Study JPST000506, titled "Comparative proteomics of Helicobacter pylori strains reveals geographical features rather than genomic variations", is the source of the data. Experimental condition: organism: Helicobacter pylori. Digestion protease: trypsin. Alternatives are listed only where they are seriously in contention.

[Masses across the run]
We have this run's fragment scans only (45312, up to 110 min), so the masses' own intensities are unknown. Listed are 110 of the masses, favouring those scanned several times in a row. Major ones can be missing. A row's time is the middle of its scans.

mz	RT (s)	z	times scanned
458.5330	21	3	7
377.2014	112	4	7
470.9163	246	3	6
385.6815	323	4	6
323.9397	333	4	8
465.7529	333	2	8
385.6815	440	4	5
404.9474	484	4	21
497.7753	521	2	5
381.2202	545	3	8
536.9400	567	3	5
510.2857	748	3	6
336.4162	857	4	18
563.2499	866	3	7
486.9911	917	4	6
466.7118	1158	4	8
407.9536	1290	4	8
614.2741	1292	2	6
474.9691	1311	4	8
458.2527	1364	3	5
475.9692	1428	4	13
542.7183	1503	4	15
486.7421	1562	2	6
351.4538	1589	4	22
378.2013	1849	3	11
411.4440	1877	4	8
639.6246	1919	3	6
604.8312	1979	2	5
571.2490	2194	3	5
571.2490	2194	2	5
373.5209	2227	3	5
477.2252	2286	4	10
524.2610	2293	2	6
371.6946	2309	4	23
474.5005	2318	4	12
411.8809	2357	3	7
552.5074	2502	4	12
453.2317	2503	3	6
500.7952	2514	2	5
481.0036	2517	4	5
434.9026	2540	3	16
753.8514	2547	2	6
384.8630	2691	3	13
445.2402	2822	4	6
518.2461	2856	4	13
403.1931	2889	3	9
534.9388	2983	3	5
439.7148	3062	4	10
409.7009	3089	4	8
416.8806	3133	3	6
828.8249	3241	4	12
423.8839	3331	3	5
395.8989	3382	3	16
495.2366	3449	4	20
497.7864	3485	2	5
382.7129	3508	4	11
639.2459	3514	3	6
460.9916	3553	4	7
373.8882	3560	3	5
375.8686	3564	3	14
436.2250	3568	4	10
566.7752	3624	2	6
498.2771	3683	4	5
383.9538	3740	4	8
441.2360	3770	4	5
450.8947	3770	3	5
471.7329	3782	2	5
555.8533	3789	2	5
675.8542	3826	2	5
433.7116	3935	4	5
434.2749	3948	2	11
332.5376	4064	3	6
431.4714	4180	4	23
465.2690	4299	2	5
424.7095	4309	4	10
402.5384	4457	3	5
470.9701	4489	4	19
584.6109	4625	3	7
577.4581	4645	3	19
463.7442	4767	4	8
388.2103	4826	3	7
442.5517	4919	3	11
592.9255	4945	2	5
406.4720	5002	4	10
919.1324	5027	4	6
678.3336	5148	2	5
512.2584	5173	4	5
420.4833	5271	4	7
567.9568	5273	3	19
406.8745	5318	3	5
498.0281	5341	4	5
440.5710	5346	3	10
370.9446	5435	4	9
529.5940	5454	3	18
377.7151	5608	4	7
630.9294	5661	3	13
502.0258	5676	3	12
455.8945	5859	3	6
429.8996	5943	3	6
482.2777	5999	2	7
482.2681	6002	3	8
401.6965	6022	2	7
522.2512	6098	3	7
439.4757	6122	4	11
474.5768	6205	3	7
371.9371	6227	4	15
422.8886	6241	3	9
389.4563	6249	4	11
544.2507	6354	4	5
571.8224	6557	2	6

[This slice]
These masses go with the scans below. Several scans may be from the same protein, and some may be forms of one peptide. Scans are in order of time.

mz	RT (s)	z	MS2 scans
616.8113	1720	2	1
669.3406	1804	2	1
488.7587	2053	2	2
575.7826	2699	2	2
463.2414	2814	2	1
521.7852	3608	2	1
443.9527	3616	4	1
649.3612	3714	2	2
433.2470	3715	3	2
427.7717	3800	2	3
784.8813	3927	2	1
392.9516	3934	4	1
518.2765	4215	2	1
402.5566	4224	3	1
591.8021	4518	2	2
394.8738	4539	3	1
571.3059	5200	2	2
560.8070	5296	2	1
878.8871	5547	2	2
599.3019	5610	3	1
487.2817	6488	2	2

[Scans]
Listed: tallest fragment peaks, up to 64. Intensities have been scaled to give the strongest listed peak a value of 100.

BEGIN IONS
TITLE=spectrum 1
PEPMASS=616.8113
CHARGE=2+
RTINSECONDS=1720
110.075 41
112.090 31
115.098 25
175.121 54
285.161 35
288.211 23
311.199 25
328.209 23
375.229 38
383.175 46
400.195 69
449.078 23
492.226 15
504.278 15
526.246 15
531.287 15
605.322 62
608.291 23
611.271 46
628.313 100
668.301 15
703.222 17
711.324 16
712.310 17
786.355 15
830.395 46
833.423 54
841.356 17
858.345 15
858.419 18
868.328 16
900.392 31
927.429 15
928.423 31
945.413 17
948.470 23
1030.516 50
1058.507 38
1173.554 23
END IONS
Explained peaks: 175.121 (y1) | 375.229 (y3) | 504.278 (y4) | 605.322 (y5) | 833.423 (y7) | 948.470 (y8) | 400.195 (b3) | 628.313 (b5) | 945.413 (b8) | 1058.507 (b9) | 383.175 (b3-NH3) | 611.271 (b5-NH3) | 841.356 (b7-NH3) | 927.429 (b8-H2O) | 1030.516 (a9) | 608.291 (precursor-NH3^2+)
Assignment: RQDLDTESLR [0.99]
From: Porphobilinogen deaminase (hemC, A0ABD7CAS7)

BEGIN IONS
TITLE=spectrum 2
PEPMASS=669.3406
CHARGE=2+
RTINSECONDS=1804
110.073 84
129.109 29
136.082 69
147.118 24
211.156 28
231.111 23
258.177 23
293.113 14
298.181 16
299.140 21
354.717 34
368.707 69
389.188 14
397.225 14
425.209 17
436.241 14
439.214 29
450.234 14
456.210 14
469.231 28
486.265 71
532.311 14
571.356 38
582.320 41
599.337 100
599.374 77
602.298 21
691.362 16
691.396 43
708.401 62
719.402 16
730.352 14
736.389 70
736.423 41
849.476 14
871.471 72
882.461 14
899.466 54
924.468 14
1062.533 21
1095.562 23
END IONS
Explained peaks: 439.214 (y3) | 486.265 (b4) | 599.337 (b5) | 368.707 (b6^2+) | 899.466 (b7) | 450.234 (b7^2+) | 1062.533 (b8) | 469.231 (b4-NH3) | 582.320 (b5-NH3) | 571.356 (a5) | 871.471 (a7) | 110.073 (H immonium)
Assignment: RVTELHYYEK [0.90]
From: 4-hydroxy-tetrahydrodipicolinate synthase (dapA, A0A7K1NYU9)

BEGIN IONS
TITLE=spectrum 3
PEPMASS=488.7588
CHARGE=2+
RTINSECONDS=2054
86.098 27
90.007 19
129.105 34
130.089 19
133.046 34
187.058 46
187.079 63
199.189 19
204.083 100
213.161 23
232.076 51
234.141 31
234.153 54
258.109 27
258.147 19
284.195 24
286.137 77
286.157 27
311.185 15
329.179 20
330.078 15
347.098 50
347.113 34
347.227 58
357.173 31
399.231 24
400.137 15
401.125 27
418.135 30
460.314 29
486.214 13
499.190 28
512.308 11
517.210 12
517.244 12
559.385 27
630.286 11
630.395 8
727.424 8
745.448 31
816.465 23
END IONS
Explained peaks: none made
Assignment: none found

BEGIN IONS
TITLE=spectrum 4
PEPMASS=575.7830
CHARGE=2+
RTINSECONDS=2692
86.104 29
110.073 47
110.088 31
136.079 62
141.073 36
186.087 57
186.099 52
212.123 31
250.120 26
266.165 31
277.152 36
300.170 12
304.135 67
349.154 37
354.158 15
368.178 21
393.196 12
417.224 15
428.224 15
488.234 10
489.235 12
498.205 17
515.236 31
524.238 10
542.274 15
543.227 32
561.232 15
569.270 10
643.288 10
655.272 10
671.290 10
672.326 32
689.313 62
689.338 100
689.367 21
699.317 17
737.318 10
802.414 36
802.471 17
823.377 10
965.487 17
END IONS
Explained peaks: 428.224 (y4) | 542.274 (y5) | 689.338 (y6) | 802.414 (y7) | 965.487 (y8) | 186.087 (b2) | 349.154 (b3) | 393.196 (y7-NH3^2+) | 110.073 (H immonium)
Assignment: ANYIFNSGHK [0.99]
From: Outer-membrane protein of the hefABC efflux system (hefA, A0A238GUZ6)

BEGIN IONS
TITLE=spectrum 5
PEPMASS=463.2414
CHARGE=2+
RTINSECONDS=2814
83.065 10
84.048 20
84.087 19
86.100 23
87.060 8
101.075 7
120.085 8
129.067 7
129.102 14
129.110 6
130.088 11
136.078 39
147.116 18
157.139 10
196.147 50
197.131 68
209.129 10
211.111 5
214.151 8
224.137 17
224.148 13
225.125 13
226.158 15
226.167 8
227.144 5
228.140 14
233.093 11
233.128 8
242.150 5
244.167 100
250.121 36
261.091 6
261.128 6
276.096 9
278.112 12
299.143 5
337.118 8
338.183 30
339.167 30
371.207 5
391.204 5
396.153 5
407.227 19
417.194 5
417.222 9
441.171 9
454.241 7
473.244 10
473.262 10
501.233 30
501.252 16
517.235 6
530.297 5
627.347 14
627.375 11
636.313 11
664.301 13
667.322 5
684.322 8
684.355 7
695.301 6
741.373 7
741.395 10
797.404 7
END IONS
Explained peaks: 244.167 (y2) | 407.227 (y3) | 684.322 (y5) | 797.404 (y6) | 242.150 (b2) | 129.102 (y1-H2O) | 130.088 (y1-NH3) | 667.322 (y5-NH3) | 224.137 (b2-H2O) | 225.125 (b2-NH3) | 338.183 (b3-H2O) | 339.167 (b3-NH3) | 501.252 (b4-H2O) | 664.301 (b5-H2O) | 214.151 (a2) | 454.241 (precursor-H2O^2+) | 441.171 (int(NYY)) | 136.078 (Y immonium)
Assignment: QLNYYPK [0.95]
From: a variant or close relative of Outer-membrane protein of the hefABC efflux system (hefA, A0A238GUZ6)

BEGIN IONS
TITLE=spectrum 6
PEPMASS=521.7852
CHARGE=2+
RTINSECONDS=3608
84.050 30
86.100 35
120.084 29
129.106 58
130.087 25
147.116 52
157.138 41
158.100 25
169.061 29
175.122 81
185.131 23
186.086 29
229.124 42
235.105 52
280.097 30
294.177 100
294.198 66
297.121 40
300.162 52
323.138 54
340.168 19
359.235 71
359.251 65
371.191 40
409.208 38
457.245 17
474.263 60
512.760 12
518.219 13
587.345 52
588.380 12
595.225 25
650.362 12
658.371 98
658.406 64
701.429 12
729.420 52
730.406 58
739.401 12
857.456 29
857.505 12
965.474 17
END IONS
Explained peaks: 359.235 (y3) | 474.263 (y4) | 587.345 (y5) | 294.177 (y5^2+) | 729.420 (y7) | 186.086 (b2) | 169.061 (b2-NH3) | 297.121 (b3-NH3) | 371.191 (int(AAID))
Assignment: ANQAAIDALR [0.99]
From: Dipeptide ABC transporter permease DppB (dppB, A0A1Q2TS62)

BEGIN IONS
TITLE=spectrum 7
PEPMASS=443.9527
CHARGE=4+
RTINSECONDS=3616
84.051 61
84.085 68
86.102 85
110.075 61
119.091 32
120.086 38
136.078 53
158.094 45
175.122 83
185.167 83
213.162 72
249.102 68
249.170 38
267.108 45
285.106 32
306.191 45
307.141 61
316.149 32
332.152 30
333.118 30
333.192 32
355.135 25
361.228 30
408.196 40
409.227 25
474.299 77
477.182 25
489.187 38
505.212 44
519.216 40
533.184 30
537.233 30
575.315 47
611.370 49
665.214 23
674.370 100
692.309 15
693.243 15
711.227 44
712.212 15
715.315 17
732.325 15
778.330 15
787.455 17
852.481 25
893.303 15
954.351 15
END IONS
Explained peaks: 307.141 (y2) | 408.196 (y3) | 537.233 (y4) | 267.108 (b2) | 711.227 (b5) | 477.182 (b7^2+) | 519.216 (y4-H2O) | 249.102 (b2-H2O) | 533.184 (b4-H2O)
Assignment: EHM(ox)HC(cam)IEIAVETC(cam)K [0.90]
From: 4-hydroxy-tetrahydrodipicolinate synthase (dapA, A0A7K1NYU9)

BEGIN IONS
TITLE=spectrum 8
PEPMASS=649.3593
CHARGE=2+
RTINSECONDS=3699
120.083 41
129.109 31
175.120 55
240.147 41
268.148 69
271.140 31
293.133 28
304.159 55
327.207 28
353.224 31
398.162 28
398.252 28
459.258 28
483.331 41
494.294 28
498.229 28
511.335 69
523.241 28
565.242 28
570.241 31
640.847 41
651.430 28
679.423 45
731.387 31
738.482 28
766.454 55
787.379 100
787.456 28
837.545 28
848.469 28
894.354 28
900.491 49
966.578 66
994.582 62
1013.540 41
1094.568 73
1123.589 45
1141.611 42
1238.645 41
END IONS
Explained peaks: 175.120 (y1) | 304.159 (y2) | 787.379 (y7) | 900.491 (y8) | 1141.611 (y10) | 398.252 (b3) | 511.335 (b4) | 679.423 (b6) | 766.454 (b7) | 994.582 (b9) | 1123.589 (b10) | 651.430 (a6) | 640.847 (precursor-NH3^2+)
Assignment: RQILPASVEER [0.99]
From: Epoxyqueuosine reductase QueH (queH, A0AAE7P9N7)

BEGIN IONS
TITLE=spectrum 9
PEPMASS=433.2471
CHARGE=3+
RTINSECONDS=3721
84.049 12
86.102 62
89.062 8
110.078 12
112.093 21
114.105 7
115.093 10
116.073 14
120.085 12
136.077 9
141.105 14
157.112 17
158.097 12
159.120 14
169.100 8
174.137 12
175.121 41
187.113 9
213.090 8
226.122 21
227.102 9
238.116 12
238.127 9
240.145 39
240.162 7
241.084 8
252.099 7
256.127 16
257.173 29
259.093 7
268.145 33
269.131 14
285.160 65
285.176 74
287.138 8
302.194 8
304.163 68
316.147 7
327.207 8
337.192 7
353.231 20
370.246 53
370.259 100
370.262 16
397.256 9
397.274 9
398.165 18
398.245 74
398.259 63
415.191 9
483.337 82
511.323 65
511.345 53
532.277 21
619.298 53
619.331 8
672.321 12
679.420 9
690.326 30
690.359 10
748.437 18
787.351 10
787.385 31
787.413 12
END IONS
Same neutral mass as scan 8, in a different charge state and at about the same time. The peaks in common include that scan's b3, b4, b6, y1, y2 and y7.
Explained peaks: 175.121 (y1) | 304.163 (y2) | 532.277 (y4) | 619.298 (y5) | 787.385 (y7) | 398.245 (b3) | 511.345 (b4) | 679.420 (b6) | 287.138 (y2-NH3) | 415.191 (y3-H2O) | 672.321 (y6-H2O) | 268.145 (b2-NH3) | 748.437 (b7-H2O) | 257.173 (a2) | 370.259 (a3) | 483.337 (a4) | 238.116 (int(PAS-H2O)) | 256.127 (int(PAS))
Assignment: RQILPASVEER [0.98]
From: Epoxyqueuosine reductase QueH (queH, A0AAE7P9N7)

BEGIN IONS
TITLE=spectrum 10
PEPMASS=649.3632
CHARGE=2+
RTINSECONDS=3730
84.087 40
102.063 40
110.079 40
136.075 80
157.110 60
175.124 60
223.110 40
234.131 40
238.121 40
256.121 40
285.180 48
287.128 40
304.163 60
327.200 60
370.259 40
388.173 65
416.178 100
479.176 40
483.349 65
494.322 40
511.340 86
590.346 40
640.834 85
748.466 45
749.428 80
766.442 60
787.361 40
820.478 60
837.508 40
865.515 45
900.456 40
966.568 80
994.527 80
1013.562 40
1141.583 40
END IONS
The same precursor as scan 8. Shared peaks include scan 8's b4, b7 and y2.
Explained peaks: 304.163 (y2) | 1013.562 (y9) | 511.340 (b4) | 766.442 (b7) | 865.515 (b8) | 157.110 (y1-H2O) | 416.178 (y3-NH3) | 749.428 (b7-NH3) | 370.259 (a3)
Assignment: RQILPASVEER [0.99]
From: Epoxyqueuosine reductase QueH (queH, A0AAE7P9N7)

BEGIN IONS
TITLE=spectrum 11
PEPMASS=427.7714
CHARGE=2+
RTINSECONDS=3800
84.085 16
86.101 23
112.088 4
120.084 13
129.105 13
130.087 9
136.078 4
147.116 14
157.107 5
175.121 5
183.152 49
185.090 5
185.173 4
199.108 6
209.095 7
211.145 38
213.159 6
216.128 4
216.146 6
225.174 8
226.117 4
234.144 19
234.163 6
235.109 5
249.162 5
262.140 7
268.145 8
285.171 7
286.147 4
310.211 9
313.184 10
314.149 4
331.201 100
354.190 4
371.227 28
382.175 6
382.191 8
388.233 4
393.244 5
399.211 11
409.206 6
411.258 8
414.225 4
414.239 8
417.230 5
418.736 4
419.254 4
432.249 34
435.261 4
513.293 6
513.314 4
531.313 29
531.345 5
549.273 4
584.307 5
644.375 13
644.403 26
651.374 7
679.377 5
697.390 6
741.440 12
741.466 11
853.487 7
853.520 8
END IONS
Explained peaks: 234.144 (y2) | 331.201 (y3) | 432.249 (y4) | 531.313 (y5) | 644.403 (y6) | 741.440 (y7) | 371.227 (y7^2+) | 211.145 (b2) | 130.087 (y1-NH3) | 313.184 (y3-H2O) | 414.239 (y4-H2O) | 513.293 (y5-H2O) | 183.152 (a2) | 419.254 (precursor-NH3^2+) | 199.108 (int(TP)) | 213.159 (int(LV)) | 310.211 (int(PLV)) | 411.258 (int(PLVT))
Assignment: LPLVTPSK [0.99]
From: a variant or close relative of 4-hydroxy-tetrahydrodipicolinate synthase (dapA, A0A7K1NYU9)

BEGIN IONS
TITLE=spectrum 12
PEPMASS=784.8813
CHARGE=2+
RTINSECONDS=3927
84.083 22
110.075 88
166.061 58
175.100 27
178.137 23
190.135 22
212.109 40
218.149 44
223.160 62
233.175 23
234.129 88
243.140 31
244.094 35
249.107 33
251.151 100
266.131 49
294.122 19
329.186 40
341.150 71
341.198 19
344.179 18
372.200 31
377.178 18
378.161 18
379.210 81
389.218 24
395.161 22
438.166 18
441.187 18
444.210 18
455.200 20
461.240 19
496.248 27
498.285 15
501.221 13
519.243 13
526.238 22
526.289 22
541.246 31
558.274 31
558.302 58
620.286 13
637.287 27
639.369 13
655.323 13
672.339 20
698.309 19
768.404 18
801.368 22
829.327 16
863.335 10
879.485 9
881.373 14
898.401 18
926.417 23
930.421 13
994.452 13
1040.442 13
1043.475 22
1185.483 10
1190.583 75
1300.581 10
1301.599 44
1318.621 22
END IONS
Explained peaks: 218.149 (y2) | 461.240 (y4) | 672.339 (y6) | 801.368 (y7) | 930.421 (y8) | 1190.583 (y10) | 1318.621 (y11) | 251.151 (b2) | 379.210 (b3) | 639.369 (b5) | 768.404 (b6) | 329.186 (y3-H2O) | 444.210 (y4-NH3) | 1301.599 (y11-NH3) | 994.452 (b8-NH3) | 389.218 (int(QFL)) | 519.243 (int(FLEE))
Assignment: IHQFLEENPNEAK [0.99]
From: DNA gyrase subunit B (gyrB, P55992)

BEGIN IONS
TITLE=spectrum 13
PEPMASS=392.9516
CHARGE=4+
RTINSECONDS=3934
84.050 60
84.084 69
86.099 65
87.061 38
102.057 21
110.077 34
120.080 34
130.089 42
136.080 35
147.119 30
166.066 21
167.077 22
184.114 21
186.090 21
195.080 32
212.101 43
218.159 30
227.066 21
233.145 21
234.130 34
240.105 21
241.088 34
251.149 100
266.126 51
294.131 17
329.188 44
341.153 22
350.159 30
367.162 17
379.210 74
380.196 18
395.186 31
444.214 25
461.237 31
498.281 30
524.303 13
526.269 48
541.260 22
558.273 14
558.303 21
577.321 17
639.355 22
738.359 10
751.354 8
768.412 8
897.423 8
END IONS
The same neutral mass as scan 12, at another charge and at about the same time. Shared peaks include that scan's b2, b3, b5, b6 and y4.
Explained peaks: 461.237 (y4) | 251.149 (b2) | 379.210 (b3) | 526.269 (b4) | 639.355 (b5) | 768.412 (b6) | 329.188 (y3-H2O) | 444.214 (y4-NH3) | 541.260 (y5-NH3) | 498.281 (a4) | 86.099 (L/I immonium) | 120.080 (F immonium)
Assignment: IHQFLEENPNEAK [0.98]
From: DNA gyrase subunit B (gyrB, P55992)

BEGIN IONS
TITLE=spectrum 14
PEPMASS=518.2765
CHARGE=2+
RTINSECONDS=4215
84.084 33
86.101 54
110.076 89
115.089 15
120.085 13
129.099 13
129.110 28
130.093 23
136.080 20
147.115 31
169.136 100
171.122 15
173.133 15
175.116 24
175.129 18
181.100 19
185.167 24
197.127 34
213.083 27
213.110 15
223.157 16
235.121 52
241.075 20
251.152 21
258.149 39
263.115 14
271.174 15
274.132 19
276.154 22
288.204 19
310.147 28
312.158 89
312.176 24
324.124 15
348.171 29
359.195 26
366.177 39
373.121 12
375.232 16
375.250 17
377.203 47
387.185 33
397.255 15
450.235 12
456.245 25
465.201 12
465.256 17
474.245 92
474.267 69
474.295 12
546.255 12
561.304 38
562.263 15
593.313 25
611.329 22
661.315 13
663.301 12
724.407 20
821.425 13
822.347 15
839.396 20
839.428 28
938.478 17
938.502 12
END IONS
Explained peaks: 147.115 (y1) | 276.154 (y2) | 377.203 (y3) | 724.407 (y6) | 839.428 (y7) | 938.502 (y8) | 197.127 (b2) | 312.158 (b3) | 258.149 (y2-H2O) | 359.195 (y3-H2O) | 456.245 (y4-H2O) | 593.313 (y5-H2O) | 821.425 (y7-H2O) | 169.136 (a2) | 366.177 (int(DIH))
Assignment: PVDIHPTEK [0.99]
From: DNA gyrase subunit B (gyrB, P55992)

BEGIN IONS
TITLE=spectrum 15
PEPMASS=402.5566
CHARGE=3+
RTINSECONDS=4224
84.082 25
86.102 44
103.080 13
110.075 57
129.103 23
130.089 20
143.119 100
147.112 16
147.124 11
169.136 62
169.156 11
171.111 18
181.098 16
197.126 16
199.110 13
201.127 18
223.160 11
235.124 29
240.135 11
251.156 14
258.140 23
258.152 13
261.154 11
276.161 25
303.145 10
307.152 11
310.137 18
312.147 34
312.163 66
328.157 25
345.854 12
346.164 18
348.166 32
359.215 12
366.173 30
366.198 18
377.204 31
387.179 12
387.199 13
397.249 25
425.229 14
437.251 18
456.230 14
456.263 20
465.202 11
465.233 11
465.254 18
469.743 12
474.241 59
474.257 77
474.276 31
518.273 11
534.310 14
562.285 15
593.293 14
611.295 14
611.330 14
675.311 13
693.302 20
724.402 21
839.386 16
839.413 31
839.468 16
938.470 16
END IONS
Relative to scan 14, the neutral mass is about 170.11 Da heavier. Recurring here: that scan's y1, y2, y3, y6 and y7.
Explained peaks: 147.112 (y1) | 276.161 (y2) | 377.204 (y3) | 474.257 (y4) | 724.402 (y6) | 839.413 (y7) | 938.470 (y8) | 469.743 (y8^2+) | 518.273 (y9^2+) | 345.854 (y9^3+) | 171.111 (b2) | 129.103 (y1-H2O) | 130.089 (y1-NH3) | 258.140 (y2-H2O) | 593.293 (y5-H2O) | 143.119 (a2) | 366.173 (int(DIH))
Assignment: GIPVDIHPTEK [0.99]
From: DNA gyrase subunit B (gyrB, P55992)

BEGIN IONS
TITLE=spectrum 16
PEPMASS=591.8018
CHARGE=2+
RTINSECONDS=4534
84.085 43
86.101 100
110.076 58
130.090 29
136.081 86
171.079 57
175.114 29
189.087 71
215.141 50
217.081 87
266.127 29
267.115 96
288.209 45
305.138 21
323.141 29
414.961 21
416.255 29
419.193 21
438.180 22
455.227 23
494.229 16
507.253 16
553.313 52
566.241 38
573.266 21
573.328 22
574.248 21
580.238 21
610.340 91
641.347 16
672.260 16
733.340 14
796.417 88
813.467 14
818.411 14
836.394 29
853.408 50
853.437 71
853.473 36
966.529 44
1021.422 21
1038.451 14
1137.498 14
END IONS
Explained peaks: 416.255 (y3) | 553.313 (y4) | 610.340 (y5) | 796.417 (y6) | 853.437 (y7) | 966.529 (y8) | 217.081 (b2) | 573.266 (b5) | 189.087 (a2)
Assignment: SEIGWGHQIR [0.99]
From: Peptide chain release factor 2 (prfB, P55999)

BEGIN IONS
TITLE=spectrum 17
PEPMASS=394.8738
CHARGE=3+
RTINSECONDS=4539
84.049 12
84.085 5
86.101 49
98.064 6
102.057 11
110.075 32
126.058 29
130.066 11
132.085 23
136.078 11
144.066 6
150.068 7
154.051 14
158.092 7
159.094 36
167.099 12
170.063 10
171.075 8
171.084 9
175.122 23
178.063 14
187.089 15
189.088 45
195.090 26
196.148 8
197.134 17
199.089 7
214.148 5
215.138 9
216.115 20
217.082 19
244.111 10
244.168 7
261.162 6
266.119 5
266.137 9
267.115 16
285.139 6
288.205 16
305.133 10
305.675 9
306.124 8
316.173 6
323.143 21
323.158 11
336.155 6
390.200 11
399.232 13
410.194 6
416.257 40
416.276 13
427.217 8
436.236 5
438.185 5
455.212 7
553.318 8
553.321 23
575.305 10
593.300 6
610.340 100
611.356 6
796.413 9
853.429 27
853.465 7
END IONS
The same neutral mass as scan 16, at another charge and at about the same time. The peaks in common include scan 16's b2, y3, y4, y5, y6 and y7.
Explained peaks: 175.122 (y1) | 288.205 (y2) | 416.257 (y3) | 553.321 (y4) | 610.340 (y5) | 305.675 (y5^2+) | 796.413 (y6) | 853.429 (y7) | 427.217 (y7^2+) | 217.082 (b2) | 158.092 (y1-NH3) | 399.232 (y3-NH3) | 390.200 (y6-NH3^2+) | 189.088 (a2) | 323.143 (int(GHQ)) | 438.185 (int(GWGH)) | 159.094 (W immonium)
Assignment: SEIGWGHQIR [0.99]
From: Peptide chain release factor 2 (prfB, P55999)

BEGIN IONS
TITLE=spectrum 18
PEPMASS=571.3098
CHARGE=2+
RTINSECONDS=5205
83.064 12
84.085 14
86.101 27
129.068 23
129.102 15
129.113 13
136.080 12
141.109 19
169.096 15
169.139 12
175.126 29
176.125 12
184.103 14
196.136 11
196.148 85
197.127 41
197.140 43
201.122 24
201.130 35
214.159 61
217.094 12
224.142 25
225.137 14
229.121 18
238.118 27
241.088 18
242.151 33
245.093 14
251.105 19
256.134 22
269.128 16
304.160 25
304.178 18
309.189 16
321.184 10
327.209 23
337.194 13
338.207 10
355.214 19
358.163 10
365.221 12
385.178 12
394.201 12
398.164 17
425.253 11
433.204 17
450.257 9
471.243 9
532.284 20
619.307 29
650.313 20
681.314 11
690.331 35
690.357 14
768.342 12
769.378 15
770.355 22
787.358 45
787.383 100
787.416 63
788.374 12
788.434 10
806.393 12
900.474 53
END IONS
Against scan 8, the neutral mass is about 156.10 Da lighter. The peaks in common include scan 8's y2, y7 and y8. Moved by the same mass: scan 8's b3 to 242.151 (b2 here).
Explained peaks: 304.160 (y2) | 433.204 (y3) | 619.307 (y5) | 690.331 (y6) | 787.383 (y7) | 394.201 (y7^2+) | 900.474 (y8) | 242.151 (b2) | 769.378 (y7-H2O) | 770.355 (y7-NH3) | 224.142 (b2-H2O) | 338.207 (b3-NH3) | 214.159 (a2) | 358.163 (int(VEE)) | 129.113 (R immonium)
Assignment: QILPASVEER [0.99]
From: Epoxyqueuosine reductase QueH (queH, A0AAE7P9N7)

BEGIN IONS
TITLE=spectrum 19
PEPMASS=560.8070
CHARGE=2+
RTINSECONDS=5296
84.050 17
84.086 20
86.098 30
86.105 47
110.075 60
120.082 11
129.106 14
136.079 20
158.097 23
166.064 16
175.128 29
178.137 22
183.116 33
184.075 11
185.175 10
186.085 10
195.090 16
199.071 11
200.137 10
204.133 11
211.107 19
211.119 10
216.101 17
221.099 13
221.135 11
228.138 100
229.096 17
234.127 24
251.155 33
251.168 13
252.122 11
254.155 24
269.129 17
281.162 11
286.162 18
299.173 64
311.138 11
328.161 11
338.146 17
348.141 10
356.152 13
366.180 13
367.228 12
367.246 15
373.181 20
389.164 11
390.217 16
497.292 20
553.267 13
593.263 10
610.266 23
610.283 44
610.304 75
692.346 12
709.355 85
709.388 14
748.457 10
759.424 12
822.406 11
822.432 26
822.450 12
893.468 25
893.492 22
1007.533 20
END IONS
Explained peaks: 390.217 (y3) | 553.267 (y4) | 610.304 (y5) | 709.355 (y6) | 822.450 (y7) | 893.492 (y8) | 1007.533 (y9) | 228.138 (b2) | 299.173 (b3) | 373.181 (y3-NH3) | 593.263 (y5-NH3) | 692.346 (y6-NH3) | 211.107 (b2-NH3) | 281.162 (b3-H2O) | 200.137 (a2) | 86.098 (L/I immonium) | 136.079 (Y immonium)
Assignment: LNALVGYSQR [0.99]
From: Epoxyqueuosine reductase QueH (queH, A0AAE7P9N7)

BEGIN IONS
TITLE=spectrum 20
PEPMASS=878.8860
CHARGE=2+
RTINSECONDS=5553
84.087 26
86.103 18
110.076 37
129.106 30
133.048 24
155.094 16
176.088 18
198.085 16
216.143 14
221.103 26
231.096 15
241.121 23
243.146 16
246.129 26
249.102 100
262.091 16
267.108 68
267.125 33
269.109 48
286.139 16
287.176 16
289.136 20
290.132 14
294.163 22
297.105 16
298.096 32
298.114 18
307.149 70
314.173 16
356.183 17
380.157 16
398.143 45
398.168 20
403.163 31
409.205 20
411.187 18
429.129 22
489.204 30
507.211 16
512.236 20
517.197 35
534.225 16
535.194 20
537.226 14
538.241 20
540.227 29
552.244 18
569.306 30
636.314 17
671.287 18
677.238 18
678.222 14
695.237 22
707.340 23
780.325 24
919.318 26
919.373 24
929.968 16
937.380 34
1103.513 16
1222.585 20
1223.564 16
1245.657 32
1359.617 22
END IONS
Relative to scan 7, the neutral mass is about 16.02 Da lighter. The peaks in common include that scan's b2, y2 and y4.
Explained peaks: 307.149 (y2) | 537.226 (y4) | 636.314 (y5) | 707.340 (y6) | 1222.585 (y10) | 1359.617 (y11) | 267.108 (b2) | 398.143 (b3) | 695.237 (b5) | 937.380 (b7) | 249.102 (b2-H2O) | 517.197 (b4-H2O) | 677.238 (b5-H2O) | 919.373 (b7-H2O) | 552.244 (b9-H2O^2+) | 314.173 (int(EIA)) | 403.163 (int(C(cam)IE)) | 540.227 (int(HC(cam)IE))
Assignment: EHMHC(cam)IEIAVETC(cam)K [0.99]
From: 4-hydroxy-tetrahydrodipicolinate synthase (dapA, A0A7K1NYU9)

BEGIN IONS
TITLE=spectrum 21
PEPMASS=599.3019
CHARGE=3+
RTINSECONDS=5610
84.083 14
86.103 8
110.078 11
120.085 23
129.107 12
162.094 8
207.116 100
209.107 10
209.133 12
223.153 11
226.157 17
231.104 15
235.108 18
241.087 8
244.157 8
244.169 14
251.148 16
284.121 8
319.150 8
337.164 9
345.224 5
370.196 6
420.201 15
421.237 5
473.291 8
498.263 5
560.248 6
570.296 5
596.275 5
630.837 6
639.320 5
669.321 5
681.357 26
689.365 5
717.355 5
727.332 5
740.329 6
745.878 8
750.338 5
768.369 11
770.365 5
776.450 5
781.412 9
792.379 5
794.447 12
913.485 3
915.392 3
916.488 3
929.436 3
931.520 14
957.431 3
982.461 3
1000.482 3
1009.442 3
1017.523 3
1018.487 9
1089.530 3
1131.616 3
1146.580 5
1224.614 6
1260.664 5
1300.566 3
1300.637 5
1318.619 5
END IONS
Explained peaks: 244.169 (y2) | 681.357 (y6) | 794.447 (y7) | 931.520 (y8) | 1131.616 (y10) | 1260.664 (y11) | 630.837 (y11^2+) | 745.878 (y13^2+) | 781.412 (y14^2+) | 235.108 (b2) | 776.450 (y7-H2O) | 913.485 (y8-H2O) | 717.355 (b13-H2O^2+) | 768.369 (b14-NH3^2+) | 207.116 (a2) | 223.153 (int(LH-CO)) | 251.148 (int(LH))
Assignment: SFATEESLHLHAQTPK [0.99]
From: a variant or close relative of DNA gyrase subunit B (gyrB, P55992)

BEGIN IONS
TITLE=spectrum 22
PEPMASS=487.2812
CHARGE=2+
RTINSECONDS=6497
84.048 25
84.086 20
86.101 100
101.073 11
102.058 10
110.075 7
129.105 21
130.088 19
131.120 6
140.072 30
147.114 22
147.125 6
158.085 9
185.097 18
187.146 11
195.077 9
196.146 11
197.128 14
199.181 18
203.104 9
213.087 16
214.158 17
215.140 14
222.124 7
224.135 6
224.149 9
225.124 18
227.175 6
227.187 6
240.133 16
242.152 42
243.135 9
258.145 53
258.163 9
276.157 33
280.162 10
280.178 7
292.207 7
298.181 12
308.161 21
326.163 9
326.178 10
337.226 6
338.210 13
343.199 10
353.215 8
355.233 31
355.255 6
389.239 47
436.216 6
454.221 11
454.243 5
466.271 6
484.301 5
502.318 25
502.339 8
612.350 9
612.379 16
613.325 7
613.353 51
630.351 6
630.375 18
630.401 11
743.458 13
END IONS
Explained peaks: 147.114 (y1) | 276.157 (y2) | 389.239 (y3) | 502.318 (y4) | 630.375 (y5) | 743.458 (y6) | 130.088 (y1-NH3) | 258.145 (y2-H2O) | 484.301 (y4-H2O) | 612.379 (y5-H2O) | 613.353 (y5-NH3) | 213.087 (b2-H2O) | 326.163 (b3-H2O) | 454.221 (b4-H2O) | 203.104 (a2) | 355.233 (int(IQL))
Assignment: ETIQLLEK [0.99]
From: 4-hydroxy-tetrahydrodipicolinate synthase (dapA, A0A7K1NYU9)

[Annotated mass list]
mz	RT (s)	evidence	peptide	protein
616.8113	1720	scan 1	RQDLDTESLR	hemC
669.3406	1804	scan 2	RVTELHYYEK	dapA
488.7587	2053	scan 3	unknown	-
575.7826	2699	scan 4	ANYIFNSGHK	hefA
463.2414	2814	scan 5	QLNYYPK	a variant or close relative of hefA
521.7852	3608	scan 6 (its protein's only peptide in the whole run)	ANQAAIDALR	dppB (rests on one peptide)
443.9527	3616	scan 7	EHM(ox)HC(cam)IEIAVETC(cam)K	dapA
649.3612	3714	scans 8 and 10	RQILPASVEER	queH
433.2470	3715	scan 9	RQILPASVEER	queH
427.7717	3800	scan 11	LPLVTPSK	a variant or close relative of dapA
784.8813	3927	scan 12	IHQFLEENPNEAK	gyrB
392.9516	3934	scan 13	IHQFLEENPNEAK	gyrB
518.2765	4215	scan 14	PVDIHPTEK	gyrB
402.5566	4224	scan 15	GIPVDIHPTEK	gyrB
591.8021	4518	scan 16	SEIGWGHQIR	prfB
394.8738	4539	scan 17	SEIGWGHQIR	prfB
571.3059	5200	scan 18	QILPASVEER	queH
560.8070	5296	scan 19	LNALVGYSQR	queH
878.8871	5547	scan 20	EHMHC(cam)IEIAVETC(cam)K	dapA
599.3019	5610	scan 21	SFATEESLHLHAQTPK	a variant or close relative of gyrB
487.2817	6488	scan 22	ETIQLLEK	dapA

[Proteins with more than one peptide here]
- Scans 2, 7, 11, 20 and 22: 4 peptides of 4-hydroxy-tetrahydrodipicolinate synthase (dapA, A0A7K1NYU9) or of its close relatives.
- Scans 4 and 5: 2 peptides of Outer-membrane protein of the hefABC efflux system (hefA, A0A238GUZ6) or of its close relatives.
- Scans 8, 9, 10, 18 and 19: 3 peptides of Epoxyqueuosine reductase QueH (queH, A0AAE7P9N7). These scans cover residues 200-210 and 280-289 of its 368 residues.
- Scans 12, 13, 14, 15 and 21: 4 peptides of DNA gyrase subunit B (gyrB, P55992) or of its close relatives.